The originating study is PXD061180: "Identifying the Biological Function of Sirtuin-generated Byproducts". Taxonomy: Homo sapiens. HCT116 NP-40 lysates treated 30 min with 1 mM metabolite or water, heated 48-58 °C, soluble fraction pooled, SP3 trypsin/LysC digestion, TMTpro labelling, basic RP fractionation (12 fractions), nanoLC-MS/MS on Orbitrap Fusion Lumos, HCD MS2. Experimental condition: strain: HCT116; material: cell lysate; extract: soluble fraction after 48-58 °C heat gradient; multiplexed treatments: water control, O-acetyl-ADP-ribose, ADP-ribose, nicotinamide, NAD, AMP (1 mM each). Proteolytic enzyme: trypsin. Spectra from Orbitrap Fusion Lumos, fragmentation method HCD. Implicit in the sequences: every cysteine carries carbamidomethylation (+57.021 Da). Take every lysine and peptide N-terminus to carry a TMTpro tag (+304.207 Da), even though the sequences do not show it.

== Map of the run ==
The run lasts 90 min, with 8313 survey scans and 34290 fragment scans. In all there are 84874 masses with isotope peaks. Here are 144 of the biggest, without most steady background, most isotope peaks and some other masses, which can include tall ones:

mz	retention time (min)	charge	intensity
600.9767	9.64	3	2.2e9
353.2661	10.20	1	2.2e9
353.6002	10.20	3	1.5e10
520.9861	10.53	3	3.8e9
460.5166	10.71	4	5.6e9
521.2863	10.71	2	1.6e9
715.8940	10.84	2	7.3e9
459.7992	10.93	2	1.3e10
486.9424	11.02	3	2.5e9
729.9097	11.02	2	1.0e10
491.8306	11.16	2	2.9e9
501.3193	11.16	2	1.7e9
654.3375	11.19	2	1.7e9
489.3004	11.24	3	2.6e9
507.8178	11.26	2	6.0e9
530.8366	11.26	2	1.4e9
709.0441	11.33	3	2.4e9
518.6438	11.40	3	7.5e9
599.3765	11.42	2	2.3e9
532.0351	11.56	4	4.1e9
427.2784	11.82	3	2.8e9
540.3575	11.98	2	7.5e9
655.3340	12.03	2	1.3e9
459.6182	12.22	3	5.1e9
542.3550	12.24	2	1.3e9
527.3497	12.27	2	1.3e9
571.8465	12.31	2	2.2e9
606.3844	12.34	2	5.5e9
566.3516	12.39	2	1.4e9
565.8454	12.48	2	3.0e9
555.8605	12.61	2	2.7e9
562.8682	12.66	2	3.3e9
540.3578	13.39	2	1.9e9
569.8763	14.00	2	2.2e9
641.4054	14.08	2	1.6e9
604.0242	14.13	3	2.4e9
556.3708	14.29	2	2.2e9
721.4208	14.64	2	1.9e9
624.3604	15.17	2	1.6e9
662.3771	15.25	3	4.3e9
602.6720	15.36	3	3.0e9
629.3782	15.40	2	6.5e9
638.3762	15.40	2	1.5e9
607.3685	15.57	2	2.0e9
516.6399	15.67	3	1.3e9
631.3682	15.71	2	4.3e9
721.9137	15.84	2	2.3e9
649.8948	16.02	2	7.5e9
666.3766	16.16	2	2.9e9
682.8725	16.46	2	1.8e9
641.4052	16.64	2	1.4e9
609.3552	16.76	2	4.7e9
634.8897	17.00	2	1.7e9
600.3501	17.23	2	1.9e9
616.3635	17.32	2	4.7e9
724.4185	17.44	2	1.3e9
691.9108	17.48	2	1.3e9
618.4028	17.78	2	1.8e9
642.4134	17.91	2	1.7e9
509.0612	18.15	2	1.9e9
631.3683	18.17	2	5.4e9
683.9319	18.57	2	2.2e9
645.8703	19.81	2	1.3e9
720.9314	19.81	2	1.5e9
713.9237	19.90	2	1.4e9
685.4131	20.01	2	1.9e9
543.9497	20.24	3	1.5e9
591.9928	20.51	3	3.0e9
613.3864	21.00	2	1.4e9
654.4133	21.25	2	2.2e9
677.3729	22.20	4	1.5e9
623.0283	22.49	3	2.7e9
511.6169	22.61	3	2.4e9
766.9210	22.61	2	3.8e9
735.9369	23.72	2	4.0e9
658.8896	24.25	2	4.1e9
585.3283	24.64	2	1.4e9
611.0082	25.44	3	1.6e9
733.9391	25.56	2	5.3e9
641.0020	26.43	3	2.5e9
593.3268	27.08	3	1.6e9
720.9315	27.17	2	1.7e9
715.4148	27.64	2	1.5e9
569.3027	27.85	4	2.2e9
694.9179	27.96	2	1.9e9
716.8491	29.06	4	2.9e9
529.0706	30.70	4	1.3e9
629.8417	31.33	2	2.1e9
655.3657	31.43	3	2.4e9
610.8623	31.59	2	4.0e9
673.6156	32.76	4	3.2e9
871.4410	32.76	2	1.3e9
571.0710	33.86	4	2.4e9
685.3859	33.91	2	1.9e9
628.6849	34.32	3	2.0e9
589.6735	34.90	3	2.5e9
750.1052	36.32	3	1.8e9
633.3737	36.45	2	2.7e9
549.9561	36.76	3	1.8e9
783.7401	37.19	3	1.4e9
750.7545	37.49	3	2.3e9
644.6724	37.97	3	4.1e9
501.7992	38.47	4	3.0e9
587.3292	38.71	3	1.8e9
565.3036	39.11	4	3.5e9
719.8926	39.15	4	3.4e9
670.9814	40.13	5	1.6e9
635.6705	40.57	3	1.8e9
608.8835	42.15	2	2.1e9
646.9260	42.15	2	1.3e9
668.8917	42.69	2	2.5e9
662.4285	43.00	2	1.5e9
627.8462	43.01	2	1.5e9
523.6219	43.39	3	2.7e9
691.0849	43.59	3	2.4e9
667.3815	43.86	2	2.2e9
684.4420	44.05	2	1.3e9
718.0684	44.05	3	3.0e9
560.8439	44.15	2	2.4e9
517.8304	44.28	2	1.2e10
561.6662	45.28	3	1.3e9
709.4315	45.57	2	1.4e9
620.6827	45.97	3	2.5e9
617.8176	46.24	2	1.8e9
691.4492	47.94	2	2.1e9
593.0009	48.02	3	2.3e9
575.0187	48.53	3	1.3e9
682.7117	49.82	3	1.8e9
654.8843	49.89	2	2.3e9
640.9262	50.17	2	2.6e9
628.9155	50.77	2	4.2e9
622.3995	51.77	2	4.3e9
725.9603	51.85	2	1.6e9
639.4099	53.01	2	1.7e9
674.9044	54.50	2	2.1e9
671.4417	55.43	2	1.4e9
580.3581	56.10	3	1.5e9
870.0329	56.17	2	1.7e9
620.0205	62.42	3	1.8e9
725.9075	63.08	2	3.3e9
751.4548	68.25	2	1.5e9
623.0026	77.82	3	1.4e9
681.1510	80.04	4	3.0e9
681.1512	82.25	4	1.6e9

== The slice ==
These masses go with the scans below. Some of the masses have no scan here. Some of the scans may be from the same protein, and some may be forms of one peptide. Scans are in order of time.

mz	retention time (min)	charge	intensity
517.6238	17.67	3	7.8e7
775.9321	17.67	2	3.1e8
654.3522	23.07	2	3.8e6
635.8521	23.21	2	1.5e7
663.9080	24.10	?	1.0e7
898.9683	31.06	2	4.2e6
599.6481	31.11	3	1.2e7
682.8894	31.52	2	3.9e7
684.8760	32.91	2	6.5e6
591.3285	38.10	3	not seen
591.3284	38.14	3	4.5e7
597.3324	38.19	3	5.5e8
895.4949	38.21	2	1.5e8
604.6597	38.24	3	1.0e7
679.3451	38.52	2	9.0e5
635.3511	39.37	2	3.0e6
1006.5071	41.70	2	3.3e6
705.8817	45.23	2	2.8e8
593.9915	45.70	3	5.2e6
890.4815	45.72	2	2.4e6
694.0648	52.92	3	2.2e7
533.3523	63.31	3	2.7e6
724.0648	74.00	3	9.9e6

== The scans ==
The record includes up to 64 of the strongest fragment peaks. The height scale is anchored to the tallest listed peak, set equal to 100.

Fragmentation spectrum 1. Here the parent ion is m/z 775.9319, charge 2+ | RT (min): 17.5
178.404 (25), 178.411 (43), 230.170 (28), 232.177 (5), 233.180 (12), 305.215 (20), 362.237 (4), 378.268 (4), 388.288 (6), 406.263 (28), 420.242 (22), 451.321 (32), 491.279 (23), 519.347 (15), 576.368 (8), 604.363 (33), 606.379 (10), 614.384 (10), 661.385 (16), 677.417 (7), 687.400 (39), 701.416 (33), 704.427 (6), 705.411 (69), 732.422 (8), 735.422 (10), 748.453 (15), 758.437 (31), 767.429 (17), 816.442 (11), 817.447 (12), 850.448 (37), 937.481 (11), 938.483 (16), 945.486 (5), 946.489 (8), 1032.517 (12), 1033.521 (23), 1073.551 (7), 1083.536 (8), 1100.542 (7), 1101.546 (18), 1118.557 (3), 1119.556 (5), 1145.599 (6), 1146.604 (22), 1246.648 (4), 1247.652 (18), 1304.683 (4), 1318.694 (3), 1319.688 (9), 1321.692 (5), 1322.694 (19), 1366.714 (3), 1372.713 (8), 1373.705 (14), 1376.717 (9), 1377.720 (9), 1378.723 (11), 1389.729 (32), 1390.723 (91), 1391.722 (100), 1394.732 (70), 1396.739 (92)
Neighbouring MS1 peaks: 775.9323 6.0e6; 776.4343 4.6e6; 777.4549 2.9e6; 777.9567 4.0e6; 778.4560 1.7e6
Fragment annotation:
y(1)+ +K 451.321
y(2)+ +Y 614.384
y(3)+ +S 701.416
y(4)+ +D 816.442
y(5)+ +E 945.486
y(6)+ +S 1032.517
y(7)+ +L 1145.599
b(1)+ +T 406.263
b(2)+ +L 519.347
b(3)+ +S 606.379
b(4)+ +E 735.422
b(5)+ +D 850.448
b(6)+ +S 937.481
b(7)+ +Y 1100.542
a(1)+ 378.268
cleaved tag 305.215
Sequence: TLSEDSYK (99%)

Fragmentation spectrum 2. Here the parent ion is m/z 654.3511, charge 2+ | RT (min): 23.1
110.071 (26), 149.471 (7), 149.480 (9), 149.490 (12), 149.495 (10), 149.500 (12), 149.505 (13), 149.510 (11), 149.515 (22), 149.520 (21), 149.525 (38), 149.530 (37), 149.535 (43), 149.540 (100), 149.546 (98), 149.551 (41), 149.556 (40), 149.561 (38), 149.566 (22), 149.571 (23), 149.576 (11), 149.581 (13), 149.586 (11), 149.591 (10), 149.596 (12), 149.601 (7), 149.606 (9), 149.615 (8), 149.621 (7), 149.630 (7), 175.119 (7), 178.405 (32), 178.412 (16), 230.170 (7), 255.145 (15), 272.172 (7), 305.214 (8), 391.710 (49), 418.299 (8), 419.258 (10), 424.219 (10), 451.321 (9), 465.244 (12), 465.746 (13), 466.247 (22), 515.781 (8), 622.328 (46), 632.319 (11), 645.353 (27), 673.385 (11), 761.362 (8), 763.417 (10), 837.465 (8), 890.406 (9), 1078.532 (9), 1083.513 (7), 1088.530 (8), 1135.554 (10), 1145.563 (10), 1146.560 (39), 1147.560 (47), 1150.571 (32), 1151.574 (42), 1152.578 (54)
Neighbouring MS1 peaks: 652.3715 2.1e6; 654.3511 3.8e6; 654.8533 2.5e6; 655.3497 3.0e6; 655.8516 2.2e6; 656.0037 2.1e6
Fragment annotation:
y(1)+ +R 175.119
y(2)+ +P 272.172
y(5)+ +SLC 632.319
y(6)+ +E 761.362
y(7)+ +E 890.406
b(1)+ +L 418.299
b(4)+ +EES 763.417
y(2)-NH3+ 255.145
p-H2O++ 645.353
cleaved tag 305.214
Sequence: LEESLCPR (90%)

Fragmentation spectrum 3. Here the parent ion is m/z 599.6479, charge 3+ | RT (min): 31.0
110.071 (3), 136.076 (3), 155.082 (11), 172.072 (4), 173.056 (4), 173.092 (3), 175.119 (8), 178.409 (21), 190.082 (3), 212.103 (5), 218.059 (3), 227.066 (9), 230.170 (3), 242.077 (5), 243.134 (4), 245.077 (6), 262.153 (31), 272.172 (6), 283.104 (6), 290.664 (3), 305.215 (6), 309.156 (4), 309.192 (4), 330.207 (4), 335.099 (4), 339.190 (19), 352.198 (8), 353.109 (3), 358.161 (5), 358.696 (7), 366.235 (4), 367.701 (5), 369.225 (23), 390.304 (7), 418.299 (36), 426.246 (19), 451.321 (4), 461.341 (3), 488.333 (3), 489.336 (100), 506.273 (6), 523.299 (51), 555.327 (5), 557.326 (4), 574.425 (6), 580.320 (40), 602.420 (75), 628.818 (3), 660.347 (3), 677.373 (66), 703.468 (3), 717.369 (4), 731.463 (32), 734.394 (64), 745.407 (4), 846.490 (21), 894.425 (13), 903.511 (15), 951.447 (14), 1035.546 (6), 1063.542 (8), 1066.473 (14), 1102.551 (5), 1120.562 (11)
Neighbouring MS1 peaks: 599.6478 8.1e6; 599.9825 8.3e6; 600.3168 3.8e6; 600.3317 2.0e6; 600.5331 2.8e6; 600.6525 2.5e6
Fragment annotation:
y(1)+ +R 175.119
y(2)+ +P 272.172
y(3)+ +P 369.225
y(4)+ +G 426.246
y(5)+ +P 523.299
y(5)++ 262.153
y(6)+ +G 580.320
y(6)++ 290.664
y(7)+ +P 677.373
y(7)++ 339.190
y(8)+ +G 734.394
y(8)++ 367.701
y(9)+ +C 894.425
y(10)+ +G 951.447
y(11)+ +D 1066.473
b(1)+ +L 418.299
b(2)+ +A 489.336
b(3)+ +L 602.420
b(4)+ +E 731.463
b(5)+ +D 846.490
b(6)+ +G 903.511
b(7)+ +C 1063.542
b(8)+ +G 1120.562
y(3)-NH3+ 352.198
y(5)-NH3+ 506.273
y(7)-NH3+ 660.347
y(8)-NH3+ 717.369
b(8)-H2O+ 1102.551
a(1)+ 390.304
a(2)+ 461.341
a(3)+ 574.425
a(4)+ 703.468
a(7)+ 1035.546
int GP 155.082
int DG 173.056
int GPG 212.103
int GC 218.059
int ED-H2O 227.066
int LE 243.134
int ED 245.077
int GPGP 309.156
int LED 358.161
cleaved tag 305.215
Sequence: LALEDGCGPGPGPPR (99%)

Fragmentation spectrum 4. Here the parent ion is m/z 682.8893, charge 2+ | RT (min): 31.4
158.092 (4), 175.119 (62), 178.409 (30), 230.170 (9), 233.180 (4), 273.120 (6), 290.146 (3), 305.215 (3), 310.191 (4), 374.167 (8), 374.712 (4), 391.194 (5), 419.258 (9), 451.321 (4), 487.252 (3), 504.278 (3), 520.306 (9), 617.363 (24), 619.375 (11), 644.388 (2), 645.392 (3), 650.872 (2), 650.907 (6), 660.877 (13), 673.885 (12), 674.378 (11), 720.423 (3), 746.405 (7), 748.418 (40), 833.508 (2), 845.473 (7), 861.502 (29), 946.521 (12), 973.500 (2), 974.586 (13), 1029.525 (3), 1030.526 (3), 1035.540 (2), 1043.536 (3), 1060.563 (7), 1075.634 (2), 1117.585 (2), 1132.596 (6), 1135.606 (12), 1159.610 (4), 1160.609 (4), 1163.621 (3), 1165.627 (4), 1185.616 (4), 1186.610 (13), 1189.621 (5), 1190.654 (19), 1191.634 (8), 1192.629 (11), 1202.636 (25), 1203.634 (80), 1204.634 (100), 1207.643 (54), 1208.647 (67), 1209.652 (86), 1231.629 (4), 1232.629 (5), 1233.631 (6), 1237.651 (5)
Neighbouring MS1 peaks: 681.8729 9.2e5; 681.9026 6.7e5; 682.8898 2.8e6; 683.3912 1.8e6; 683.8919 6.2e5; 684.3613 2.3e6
Fragment annotation:
y(1)+ +R 175.119
y(2)+ +D 290.146
y(3)+ +T 391.194
y(4)+ +L 504.278
y(5)+ +L 617.363
y(6)+ +E 746.405
y(7)+ +V 845.473
y(8)+ +T 946.521
b(1)+ +N 419.258
b(2)+ +T 520.306
b(3)+ +V 619.375
b(4)+ +E 748.418
b(5)+ +L 861.502
b(6)+ +L 974.586
b(7)+ +T 1075.634
b(8)+ +D 1190.654
y(1)-NH3+ 158.092
y(2)-NH3+ 273.120
y(3)-NH3+ 374.167
y(4)-NH3+ 487.252
a(4)+ 720.423
a(5)+ 833.508
p-H2O++ 673.885
p-NH3++ 674.378
cleaved tag 305.215
Sequence: NTVELLTDR (99%)

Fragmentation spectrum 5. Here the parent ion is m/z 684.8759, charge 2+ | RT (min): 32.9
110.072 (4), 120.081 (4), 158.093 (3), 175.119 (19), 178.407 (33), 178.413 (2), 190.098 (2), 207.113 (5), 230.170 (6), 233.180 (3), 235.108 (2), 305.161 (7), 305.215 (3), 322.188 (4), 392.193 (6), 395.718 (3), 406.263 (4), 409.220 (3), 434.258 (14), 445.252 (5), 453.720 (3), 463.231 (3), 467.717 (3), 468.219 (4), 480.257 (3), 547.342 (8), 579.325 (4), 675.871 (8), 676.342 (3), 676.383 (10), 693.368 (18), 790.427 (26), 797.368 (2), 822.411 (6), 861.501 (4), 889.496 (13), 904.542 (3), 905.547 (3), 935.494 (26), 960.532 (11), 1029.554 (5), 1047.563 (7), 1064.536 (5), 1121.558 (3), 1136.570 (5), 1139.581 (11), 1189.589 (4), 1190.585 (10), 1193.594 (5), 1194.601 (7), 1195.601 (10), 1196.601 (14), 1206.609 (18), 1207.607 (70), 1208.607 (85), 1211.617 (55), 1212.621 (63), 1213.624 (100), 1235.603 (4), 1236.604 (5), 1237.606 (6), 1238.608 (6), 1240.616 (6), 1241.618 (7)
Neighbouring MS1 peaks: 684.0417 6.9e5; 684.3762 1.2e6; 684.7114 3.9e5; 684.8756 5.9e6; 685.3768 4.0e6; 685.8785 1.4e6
Fragment annotation:
y(1)+ +R 175.119
y(2)+ +F 322.188
y(3)+ +S 409.220
y(4)+ +A 480.257
y(5)+ +V 579.325
y(6)+ +N 693.368
y(7)+ +E 822.411
y(8)+ +L 935.494
b(1)+ +E 434.258
b(2)+ +L 547.342
b(3)+ +E 676.383
b(4)+ +N 790.427
b(5)+ +V 889.496
b(6)+ +A 960.532
b(7)+ +S 1047.563
y(1)-NH3+ 158.093
y(2)-NH3+ 305.161
y(3)-NH3+ 392.193
y(4)-NH3+ 463.231
y(6)-NH3+ 676.342
b(7)-H2O+ 1029.554
a(1)+ 406.263
a(5)+ 861.501
p-H2O++ 675.871
imm F 120.081
cleaved tag 305.215
Sequence: ELENVASFR (99%)

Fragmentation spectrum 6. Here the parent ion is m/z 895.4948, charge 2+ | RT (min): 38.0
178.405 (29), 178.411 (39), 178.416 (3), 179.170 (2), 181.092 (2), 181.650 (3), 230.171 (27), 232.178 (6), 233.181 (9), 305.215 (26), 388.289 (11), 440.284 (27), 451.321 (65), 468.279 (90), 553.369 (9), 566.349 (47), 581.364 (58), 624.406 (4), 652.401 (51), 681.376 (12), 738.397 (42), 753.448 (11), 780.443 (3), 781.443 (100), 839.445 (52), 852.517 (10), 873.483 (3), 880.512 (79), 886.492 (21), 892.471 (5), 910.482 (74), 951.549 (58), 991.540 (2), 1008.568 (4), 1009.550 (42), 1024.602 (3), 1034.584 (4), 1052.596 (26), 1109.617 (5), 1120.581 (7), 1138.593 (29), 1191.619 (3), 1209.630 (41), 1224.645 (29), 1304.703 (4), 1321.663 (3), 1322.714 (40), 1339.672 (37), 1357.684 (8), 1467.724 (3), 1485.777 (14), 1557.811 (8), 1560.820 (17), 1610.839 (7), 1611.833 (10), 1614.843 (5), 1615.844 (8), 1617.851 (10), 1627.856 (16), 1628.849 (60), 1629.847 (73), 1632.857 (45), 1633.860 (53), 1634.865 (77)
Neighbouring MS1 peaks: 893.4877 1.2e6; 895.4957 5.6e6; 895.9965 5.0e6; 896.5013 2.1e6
Fragment annotation:
y(1)+ +K 451.321
y(2)+ +D 566.349
y(3)+ +D 681.376
y(4)+ +G 738.397
y(5)+ +T 839.445
y(6)+ +A 910.482
y(7)+ +V 1009.550
y(8)+ +E 1138.593
y(9)+ +A 1209.630
y(10)+ +L 1322.714
b(1)+ +Y 468.279
b(2)+ +L 581.364
b(3)+ +A 652.401
b(4)+ +E 781.443
b(5)+ +V 880.512
b(6)+ +A 951.549
b(7)+ +T 1052.596
b(8)+ +G 1109.617
b(9)+ +D 1224.645
b(10)+ +D 1339.672
y(6)-H2O+ 892.471
y(7)-H2O+ 991.540
y(8)-H2O+ 1120.581
y(9)-H2O+ 1191.619
y(10)-H2O+ 1304.703
b(7)-H2O+ 1034.584
b(10)-H2O+ 1321.663
a(1)+ 440.284
a(2)+ 553.369
a(3)+ 624.406
a(4)+ 753.448
a(5)+ 852.517
a(7)+ 1024.602
p-H2O++ 886.492
cleaved tag 305.215
Sequence: YLAEVATGDDK (99%)

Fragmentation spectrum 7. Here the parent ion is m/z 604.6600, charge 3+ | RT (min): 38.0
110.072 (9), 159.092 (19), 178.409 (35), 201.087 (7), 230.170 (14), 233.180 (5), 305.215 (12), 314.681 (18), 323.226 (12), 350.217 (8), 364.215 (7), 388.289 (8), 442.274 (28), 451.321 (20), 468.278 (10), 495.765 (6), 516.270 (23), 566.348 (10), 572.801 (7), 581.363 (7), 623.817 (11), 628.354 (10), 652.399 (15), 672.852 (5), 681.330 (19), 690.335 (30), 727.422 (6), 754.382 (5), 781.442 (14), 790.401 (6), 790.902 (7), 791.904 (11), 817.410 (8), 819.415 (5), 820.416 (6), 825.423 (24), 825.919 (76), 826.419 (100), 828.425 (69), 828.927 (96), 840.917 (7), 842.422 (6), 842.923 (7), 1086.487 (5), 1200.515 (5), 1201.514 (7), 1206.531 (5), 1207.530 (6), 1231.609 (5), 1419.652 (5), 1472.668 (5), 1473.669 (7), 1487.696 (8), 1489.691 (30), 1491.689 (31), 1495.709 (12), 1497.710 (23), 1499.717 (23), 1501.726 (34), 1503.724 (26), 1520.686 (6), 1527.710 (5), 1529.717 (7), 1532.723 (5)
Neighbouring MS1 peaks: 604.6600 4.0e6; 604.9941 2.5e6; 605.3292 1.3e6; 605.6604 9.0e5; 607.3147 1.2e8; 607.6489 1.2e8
Fragment annotation:
y(1)+ +K 451.321
y(2)+ +D 566.348
y(7)++ 516.270
y(9)+ +AE 1231.609
y(10)++ +L 672.852
b(1)+ +Y 468.278
b(2)+ +L 581.363
b(3)+ +A 652.399
b(4)+ +E 781.442
cleaved tag 305.215
Sequence: YLAEVATGDDK plus a sodium ion in place of a proton (+21.982 Da), site not determined (40%)

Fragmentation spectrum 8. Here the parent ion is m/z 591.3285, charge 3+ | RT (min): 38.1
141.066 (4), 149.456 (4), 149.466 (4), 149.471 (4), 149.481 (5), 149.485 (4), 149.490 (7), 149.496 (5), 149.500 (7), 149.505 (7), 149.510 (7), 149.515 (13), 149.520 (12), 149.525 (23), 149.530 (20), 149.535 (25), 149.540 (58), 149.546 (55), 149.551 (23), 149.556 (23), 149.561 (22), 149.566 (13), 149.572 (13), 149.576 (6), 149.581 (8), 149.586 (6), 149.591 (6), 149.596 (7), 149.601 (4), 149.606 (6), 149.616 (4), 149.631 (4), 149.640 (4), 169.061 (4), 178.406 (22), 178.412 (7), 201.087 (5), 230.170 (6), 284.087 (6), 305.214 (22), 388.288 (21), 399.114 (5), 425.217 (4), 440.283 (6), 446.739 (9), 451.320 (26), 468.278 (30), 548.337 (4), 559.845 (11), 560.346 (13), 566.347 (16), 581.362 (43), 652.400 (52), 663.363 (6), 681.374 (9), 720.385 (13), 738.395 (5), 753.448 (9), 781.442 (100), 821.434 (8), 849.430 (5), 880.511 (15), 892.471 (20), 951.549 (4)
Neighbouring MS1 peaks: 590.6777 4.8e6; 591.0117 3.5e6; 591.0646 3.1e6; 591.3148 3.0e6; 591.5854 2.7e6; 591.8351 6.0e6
Fragment annotation: nothing assigned
Sequence: not identified

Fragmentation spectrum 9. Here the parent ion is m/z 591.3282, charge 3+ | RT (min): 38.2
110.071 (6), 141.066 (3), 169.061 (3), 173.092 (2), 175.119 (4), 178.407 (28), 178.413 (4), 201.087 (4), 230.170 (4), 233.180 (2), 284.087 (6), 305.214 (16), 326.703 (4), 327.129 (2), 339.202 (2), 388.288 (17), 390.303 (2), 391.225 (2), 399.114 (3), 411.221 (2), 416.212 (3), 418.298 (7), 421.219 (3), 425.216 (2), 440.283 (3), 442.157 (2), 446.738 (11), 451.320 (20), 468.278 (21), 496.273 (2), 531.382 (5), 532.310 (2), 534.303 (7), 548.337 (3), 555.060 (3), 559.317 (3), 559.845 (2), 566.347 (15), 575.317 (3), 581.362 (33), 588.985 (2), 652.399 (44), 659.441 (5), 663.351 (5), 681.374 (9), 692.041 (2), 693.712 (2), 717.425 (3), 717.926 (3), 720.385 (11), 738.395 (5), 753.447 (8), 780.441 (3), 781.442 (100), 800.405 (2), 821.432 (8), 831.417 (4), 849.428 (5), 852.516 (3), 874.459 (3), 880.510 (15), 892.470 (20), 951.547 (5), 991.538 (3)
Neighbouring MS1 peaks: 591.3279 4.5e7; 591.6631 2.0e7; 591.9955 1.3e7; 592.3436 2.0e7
Fragment annotation: nothing assigned
Sequence: not identified

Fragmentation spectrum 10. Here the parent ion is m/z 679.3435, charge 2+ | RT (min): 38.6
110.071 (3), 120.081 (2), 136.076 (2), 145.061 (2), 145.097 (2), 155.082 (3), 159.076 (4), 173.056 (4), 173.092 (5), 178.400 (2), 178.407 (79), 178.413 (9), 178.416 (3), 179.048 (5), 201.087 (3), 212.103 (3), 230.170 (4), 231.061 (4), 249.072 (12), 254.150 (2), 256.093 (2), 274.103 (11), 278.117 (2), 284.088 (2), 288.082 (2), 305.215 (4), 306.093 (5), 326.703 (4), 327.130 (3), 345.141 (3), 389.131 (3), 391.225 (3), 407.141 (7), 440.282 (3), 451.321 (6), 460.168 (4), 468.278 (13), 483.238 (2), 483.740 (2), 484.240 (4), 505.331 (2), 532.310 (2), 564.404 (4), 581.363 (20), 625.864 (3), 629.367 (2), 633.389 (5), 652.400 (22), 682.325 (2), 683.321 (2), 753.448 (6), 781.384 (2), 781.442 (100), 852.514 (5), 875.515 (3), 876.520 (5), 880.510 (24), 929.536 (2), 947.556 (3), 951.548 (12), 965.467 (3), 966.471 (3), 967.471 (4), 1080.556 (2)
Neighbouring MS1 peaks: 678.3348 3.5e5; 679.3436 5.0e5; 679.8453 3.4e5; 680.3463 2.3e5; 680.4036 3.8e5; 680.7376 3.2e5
Against scan 6, this peptide measures about 432.30 Da lighter. The peaks in common include scan 6's b(1)+, b(2)+, b(3)+, b(4)+, b(5)+ and b(6)+. Moved by the same mass: that scan's y(3)+ to 249.072 (y(2)+ here), y(4)+ to 306.093 (y(3)+ here), y(5)+ to 407.141 (y(4)+ here).
Fragment annotation:
y(2)+ +DD 249.072
y(3)+ +G 306.093
y(4)+ +T 407.141
b(1)+ +Y 468.278
b(2)+ +L 581.363
b(3)+ +A 652.400
b(4)+ +E 781.442
b(5)+ +V 880.510
b(6)+ +A 951.548
y(2)-H2O+ 231.061
y(3)-H2O+ 288.082
y(4)-H2O+ 389.131
y(5)-H2O+ 460.168
a(1)+ 440.282
a(4)+ 753.448
a(5)+ 852.514
int GD-CO 145.061
int AT-CO 145.097
int AT-H2O 155.082
int TG 159.076
int GD 173.056
int AT 173.092
int AE 201.087
int TGD-H2O 256.093
int TGD 274.103
int ATGD 345.141
imm Y 136.076
cleaved tag 305.215
Sequence: YLAEVATGDD (99%)

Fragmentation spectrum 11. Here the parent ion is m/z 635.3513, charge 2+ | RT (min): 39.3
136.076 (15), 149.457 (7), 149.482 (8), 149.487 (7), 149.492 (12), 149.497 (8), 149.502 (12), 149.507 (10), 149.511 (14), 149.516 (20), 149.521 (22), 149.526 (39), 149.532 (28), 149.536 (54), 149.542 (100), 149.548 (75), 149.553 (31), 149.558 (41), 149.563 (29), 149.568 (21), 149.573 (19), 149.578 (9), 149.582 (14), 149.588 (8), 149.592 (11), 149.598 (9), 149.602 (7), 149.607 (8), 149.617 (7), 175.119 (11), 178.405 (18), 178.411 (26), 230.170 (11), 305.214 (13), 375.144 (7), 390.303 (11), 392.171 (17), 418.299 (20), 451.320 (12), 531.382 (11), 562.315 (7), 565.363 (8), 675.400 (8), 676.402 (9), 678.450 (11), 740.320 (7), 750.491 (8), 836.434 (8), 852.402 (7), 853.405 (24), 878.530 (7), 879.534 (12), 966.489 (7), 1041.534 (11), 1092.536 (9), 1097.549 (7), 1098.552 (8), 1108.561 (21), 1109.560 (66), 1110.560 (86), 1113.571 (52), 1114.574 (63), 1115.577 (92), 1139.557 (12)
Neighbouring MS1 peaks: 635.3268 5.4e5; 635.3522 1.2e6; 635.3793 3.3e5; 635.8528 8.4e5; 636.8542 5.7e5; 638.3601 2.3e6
Fragment annotation:
y(1)+ +R 175.119
y(3)+ +CG 392.171
y(7)+ 852.402
b(1)+ +I 418.299
b(2)+ +L 531.382
b(3)+ +F 678.450
b(5)+ +AE 878.530
y(3)-NH3+ 375.144
a(1)+ 390.303
cleaved tag 305.214
Sequence: ILFAECGR (90%)

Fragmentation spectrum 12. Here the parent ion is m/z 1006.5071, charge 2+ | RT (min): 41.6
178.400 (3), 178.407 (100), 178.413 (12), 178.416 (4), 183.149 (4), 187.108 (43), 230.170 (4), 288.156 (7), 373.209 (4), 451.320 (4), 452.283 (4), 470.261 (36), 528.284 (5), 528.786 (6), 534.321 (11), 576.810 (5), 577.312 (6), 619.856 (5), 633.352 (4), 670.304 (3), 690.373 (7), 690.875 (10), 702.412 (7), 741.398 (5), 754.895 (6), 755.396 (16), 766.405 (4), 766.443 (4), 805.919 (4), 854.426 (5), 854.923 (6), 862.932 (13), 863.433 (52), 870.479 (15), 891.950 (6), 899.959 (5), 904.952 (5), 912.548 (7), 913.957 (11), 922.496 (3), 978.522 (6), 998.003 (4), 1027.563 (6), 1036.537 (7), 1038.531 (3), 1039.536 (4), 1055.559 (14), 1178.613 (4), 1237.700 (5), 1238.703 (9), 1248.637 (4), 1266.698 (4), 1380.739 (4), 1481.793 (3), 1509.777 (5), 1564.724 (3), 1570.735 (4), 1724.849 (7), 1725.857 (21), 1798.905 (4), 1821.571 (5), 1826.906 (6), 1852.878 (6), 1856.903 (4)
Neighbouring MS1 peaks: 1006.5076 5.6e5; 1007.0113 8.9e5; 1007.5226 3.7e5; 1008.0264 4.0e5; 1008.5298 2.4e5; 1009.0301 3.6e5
Fragment annotation:
y(2)+ +PA 187.108
y(3)+ +T 288.156
b(1)+ +F 452.283
b(4)+ +RFD 870.479
b(6)+ +GQ 1055.559
b(7)++ +P 576.810
b(8)++ +I 633.352
b(9)++ +N 690.373
b(10)++ +E 754.895
b(12)+ +TD 1724.849
b(12)++ 862.932
b(6)-NH3+ 1038.531
b(12)-NH3++ 854.426
a(6)+ 1027.563
int PINETD 670.304
b(7)++ isotope 577.312
b(9)++ isotope 690.875
b(12)-NH3++ isotope 854.923
b(6)-NH3+ isotope 1039.536
Sequence: FRFDGQPINETDTPA (99%)

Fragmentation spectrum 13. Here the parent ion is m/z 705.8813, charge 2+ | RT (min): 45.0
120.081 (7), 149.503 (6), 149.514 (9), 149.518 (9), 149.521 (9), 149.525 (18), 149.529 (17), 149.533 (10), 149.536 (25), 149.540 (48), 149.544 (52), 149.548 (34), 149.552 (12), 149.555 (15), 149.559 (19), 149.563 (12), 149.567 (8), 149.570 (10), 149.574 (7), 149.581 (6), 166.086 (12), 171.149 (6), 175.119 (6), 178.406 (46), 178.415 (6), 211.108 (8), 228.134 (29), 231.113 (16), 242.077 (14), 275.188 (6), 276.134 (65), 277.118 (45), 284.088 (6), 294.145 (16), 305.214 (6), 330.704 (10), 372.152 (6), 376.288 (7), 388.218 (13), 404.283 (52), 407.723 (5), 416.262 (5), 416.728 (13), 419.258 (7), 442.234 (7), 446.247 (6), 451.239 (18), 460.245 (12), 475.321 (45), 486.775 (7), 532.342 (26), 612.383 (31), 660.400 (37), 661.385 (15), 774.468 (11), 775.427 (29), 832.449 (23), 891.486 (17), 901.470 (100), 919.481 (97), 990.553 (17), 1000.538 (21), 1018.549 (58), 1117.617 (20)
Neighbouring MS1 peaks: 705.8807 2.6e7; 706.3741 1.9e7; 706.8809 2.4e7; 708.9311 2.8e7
Fragment annotation:
y(1)+ +F 166.086
y(2)+ +Q 294.145
b(1)+ +V 404.283
b(2)+ +A 475.321
b(3)+ +G 532.342
b(4)+ +Q 660.400
b(5)+ +D 775.427
b(6)+ +G 832.449
b(7)+ +S 919.481
b(8)+ +V 1018.549
b(9)+ +V 1117.617
y(2)-H2O+ 276.134
y(2)-NH3+ 277.118
b(7)-H2O+ 901.470
b(8)-H2O+ 1000.538
a(1)+ 376.288
a(7)+ 891.486
a(8)+ 990.553
int VQ 228.134
int AGQD 372.152
imm F 120.081
cleaved tag 305.214
Sequence: VAGQDGSVVQF (99%)

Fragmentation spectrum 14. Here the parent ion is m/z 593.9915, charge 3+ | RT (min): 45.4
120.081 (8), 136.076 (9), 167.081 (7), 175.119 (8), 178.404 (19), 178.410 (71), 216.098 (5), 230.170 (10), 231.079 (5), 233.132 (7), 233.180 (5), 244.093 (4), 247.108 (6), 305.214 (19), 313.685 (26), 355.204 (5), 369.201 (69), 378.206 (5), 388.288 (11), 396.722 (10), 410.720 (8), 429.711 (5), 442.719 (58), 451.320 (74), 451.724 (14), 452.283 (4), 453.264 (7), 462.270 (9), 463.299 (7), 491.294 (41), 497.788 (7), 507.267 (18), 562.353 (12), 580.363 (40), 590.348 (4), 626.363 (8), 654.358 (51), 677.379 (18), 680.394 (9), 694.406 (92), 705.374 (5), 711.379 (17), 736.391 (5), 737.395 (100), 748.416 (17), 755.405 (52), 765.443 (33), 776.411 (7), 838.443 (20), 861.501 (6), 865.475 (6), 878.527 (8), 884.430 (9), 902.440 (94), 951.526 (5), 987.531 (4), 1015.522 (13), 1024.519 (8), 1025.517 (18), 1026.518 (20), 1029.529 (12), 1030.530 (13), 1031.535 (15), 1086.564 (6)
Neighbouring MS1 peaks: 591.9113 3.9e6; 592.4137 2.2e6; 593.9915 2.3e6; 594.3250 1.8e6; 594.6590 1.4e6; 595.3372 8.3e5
Fragment annotation:
y(1)+ +K 451.320
y(2)+ +E 580.363
y(3)+ +N 694.406
y(4)+ +A 765.443
y(5)+ +L 878.527
b(1)+ +W 491.294
b(2)+ +Y 654.358
b(3)+ +T 755.405
b(4)+ +M(+15.99) 902.440
b(5)+ +L 1015.522
b(6)+ +A 1086.564
y(2)-H2O+ 562.353
y(3)-NH3+ 677.379
y(4)-NH3+ 748.416
y(5)-NH3+ 861.501
b(3)-H2O+ 737.395
b(4)-CH4SO+ 838.443
b(4)-H2O+ 884.430
b(5)-CH4SO+ 951.526
a(1)+ 463.299
a(2)+ 626.363
a(5)+ 987.531
int NE-CO 216.098
int NE 244.093
imm Y 136.076
cleaved tag 305.214
Sequence: WYTM(+15.99)LANEK (99%)

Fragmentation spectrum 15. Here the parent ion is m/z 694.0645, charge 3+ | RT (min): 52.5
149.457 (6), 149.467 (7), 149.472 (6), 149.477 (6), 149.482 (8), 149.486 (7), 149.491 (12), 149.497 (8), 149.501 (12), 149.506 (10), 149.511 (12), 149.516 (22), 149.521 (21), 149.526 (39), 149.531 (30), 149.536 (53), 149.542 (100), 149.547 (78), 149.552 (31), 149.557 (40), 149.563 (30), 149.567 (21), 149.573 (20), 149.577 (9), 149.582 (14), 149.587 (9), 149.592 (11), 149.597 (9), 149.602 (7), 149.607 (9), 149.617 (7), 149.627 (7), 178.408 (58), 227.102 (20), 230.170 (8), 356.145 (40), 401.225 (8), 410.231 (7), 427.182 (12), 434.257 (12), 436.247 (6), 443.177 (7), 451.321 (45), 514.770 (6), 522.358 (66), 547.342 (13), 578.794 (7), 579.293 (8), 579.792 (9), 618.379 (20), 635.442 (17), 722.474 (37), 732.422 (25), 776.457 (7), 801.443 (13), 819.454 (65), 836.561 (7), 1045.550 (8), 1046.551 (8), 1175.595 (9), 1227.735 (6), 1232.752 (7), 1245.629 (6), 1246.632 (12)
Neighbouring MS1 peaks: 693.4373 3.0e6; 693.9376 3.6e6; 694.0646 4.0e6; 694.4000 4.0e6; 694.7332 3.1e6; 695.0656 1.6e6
Fragment annotation:
y(1)+ +K 451.321
y(2)+ +A 522.358
y(3)+ +L 635.442
y(4)+ +S 722.474
b(1)+ +E 434.257
b(2)+ +I 547.342
b(3)+ +A 618.379
b(4)+ +N 732.422
b(5)+ +S 819.454
b(7)+ +PE 1045.550
b(9)+ +EA 1245.629
b(5)-H2O+ 801.443
int PEE 356.145
int PEEA 427.182
int SPEE 443.177
b(7)+ isotope 1046.551
Sequence: EIANSPEEAISLAK (99%)

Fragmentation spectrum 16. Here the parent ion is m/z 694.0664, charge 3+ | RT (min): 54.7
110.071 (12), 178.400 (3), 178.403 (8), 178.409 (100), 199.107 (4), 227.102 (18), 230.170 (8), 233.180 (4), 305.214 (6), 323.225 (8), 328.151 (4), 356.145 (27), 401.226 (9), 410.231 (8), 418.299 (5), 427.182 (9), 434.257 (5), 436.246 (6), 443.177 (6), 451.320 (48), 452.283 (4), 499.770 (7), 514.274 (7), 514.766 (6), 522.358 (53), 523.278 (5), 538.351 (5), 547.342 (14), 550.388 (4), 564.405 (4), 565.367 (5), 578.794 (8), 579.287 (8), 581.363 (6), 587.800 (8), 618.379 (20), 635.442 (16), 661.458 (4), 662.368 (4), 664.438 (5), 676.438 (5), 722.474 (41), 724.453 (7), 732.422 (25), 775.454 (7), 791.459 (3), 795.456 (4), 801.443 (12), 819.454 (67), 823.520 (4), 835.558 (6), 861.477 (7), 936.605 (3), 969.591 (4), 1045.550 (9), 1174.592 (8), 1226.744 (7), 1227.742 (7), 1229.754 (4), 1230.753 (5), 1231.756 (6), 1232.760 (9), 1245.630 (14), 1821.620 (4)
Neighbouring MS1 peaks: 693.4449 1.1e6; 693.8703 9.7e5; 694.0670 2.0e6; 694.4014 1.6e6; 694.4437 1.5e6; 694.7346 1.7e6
Same precursor as scan 15, but 2 min later. The peaks in common include scan 15's b(4)+, b(5)+, b(7)+, b(9)+, y(1)+, y(2)+, y(3)+ and y(4)+.
Fragment annotation:
y(1)+ +K 451.320
y(2)+ +A 522.358
y(3)+ +L 635.442
y(4)+ +S 722.474
y(5)+ +I 835.558
b(1)+ +E 434.257
b(2)+ +I 547.342
b(3)+ +A 618.379
b(4)+ +N 732.422
b(5)+ +S 819.454
b(7)+ +PE 1045.550
b(8)+ +E 1174.592
b(9)+ +A 1245.630
b(5)-H2O+ 801.443
a(5)+ 791.459
int PE-CO 199.107
int PE 227.102
int PEE 356.145
int PEEA 427.182
int SPEE 443.177
cleaved tag 305.214
Sequence: EIANSPEEAISLAK (99%)

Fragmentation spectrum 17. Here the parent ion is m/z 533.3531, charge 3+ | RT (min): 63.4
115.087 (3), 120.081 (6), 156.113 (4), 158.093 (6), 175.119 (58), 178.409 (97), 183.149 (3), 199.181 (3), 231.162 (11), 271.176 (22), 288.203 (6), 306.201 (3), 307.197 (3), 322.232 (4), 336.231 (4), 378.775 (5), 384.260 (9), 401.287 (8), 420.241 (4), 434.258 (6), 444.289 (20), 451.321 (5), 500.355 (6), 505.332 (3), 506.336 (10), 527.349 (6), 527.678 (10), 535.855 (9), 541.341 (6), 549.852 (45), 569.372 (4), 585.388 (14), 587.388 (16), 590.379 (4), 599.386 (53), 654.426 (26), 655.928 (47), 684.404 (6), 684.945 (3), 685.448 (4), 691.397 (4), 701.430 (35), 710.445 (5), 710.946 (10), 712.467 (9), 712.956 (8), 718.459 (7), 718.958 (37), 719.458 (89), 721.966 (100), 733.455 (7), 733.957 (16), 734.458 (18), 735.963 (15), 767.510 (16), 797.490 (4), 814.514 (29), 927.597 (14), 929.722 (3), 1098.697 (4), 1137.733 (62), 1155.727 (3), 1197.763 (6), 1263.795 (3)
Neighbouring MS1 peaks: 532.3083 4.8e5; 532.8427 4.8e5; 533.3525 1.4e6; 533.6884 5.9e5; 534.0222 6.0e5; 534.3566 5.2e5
Fragment annotation:
y(1)+ +R 175.119
y(2)+ +L 288.203
y(3)+ +L 401.287
y(4)+ +V 500.355
y(5)+ +S 587.388
y(6)+ +N 701.430
y(7)+ +L 814.514
y(8)+ +L 927.597
y(10)+ +PL 1137.733
y(10)++ 569.372
b(1)++ +R 231.162
b(3)++ +PL 336.231
b(6)++ +LLN 506.336
b(7)+ +S 1098.697
b(7)++ 549.852
b(8)+ +V 1197.763
b(8)++ 599.386
b(9)++ +L 655.928
b(10)++ +L 712.467
y(1)-NH3+ 158.093
y(2)-NH3+ 271.176
y(3)-NH3+ 384.260
y(6)-NH3+ 684.404
y(7)-NH3+ 797.490
b(2)-NH3+ 541.341
b(3)-NH3+ 654.426
b(4)-NH3+ 767.510
b(8)-H2O++ 590.379
p-H2O+++ 527.349
p-NH3+++ 527.678
Sequence: RPLLLNSVLLR (99%)

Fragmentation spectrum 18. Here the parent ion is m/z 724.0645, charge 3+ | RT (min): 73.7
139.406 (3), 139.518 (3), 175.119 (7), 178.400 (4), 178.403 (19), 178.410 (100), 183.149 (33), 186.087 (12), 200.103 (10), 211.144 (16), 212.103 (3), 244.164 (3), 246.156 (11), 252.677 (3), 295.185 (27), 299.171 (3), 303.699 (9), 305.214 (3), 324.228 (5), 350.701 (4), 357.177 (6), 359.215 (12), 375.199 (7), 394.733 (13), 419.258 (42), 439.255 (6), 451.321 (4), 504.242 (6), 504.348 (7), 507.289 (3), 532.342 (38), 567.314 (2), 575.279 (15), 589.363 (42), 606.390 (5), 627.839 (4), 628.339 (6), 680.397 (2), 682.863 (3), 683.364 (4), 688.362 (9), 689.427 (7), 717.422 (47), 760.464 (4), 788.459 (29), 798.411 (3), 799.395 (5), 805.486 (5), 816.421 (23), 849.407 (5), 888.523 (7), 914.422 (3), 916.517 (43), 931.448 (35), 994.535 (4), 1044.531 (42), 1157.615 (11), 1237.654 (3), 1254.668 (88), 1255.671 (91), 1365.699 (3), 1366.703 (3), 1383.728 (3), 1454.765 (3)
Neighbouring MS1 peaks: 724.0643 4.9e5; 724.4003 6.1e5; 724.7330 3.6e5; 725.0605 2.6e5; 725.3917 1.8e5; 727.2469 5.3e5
Fragment annotation: nothing assigned
Sequence: unidentified

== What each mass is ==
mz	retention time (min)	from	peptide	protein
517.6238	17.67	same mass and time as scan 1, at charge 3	TLSEDSYK	SFN
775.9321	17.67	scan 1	TLSEDSYK	SFN
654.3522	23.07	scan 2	LEESLCPR	TRIM47
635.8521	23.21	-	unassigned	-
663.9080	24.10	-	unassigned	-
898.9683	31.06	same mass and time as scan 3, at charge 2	LALEDGCGPGPGPPR	TRIM47
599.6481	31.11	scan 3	LALEDGCGPGPGPPR	TRIM47
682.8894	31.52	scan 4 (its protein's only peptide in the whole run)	NTVELLTDR	CGN (rests on one peptide)
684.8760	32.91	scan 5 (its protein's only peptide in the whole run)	ELENVASFR	MTMR4 (rests on one peptide)
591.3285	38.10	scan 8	unassigned	-
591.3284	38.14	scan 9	unassigned	-
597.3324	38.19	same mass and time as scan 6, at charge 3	YLAEVATGDDK	SFN
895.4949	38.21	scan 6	YLAEVATGDDK	SFN
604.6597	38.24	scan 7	YLAEVATGDDK with a sodium ion in place of a proton (+21.982 Da); the site is not settled (only a guess)	SFN, if the peptide is right
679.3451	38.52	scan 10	YLAEVATGDD	SFN
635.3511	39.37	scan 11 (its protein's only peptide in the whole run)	ILFAECGR	TBC1D8B (rests on one peptide)
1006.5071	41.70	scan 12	FRFDGQPINETDTPA	SUMO3 (or a close relative)
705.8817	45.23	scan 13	VAGQDGSVVQF	SUMO3 (or a close relative)
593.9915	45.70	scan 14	WYTM(+15.99)LANEK	SPRYD4
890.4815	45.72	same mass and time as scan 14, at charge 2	WYTM(+15.99)LANEK	SPRYD4
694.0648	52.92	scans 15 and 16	EIANSPEEAISLAK	SFN
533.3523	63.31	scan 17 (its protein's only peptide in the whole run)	RPLLLNSVLLR	XAB2 (rests on one peptide)
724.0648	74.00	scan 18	unassigned	-

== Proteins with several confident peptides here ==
- Scans 1, 6, 10, 15 and 16: 4 peptides of 14-3-3 protein sigma (SFN, P31947). These scans cover residues 130-140, 182-195 and 207-214 of its 248 residues. Scan 7 may belong here too.
- Scans 2 and 3: 2 peptides of E3 ubiquitin-protein ligase TRIM47 (TRIM47, Q96LD4). These scans cover residues 177-184 and 341-355 of its 638 residues.
- Scans 12 and 13: 2 peptides of Small ubiquitin-related modifier 3 (SUMO3, P55854). These scans cover residues 21-31 and 59-73 of its 103 residues. Each could also come from a close relative.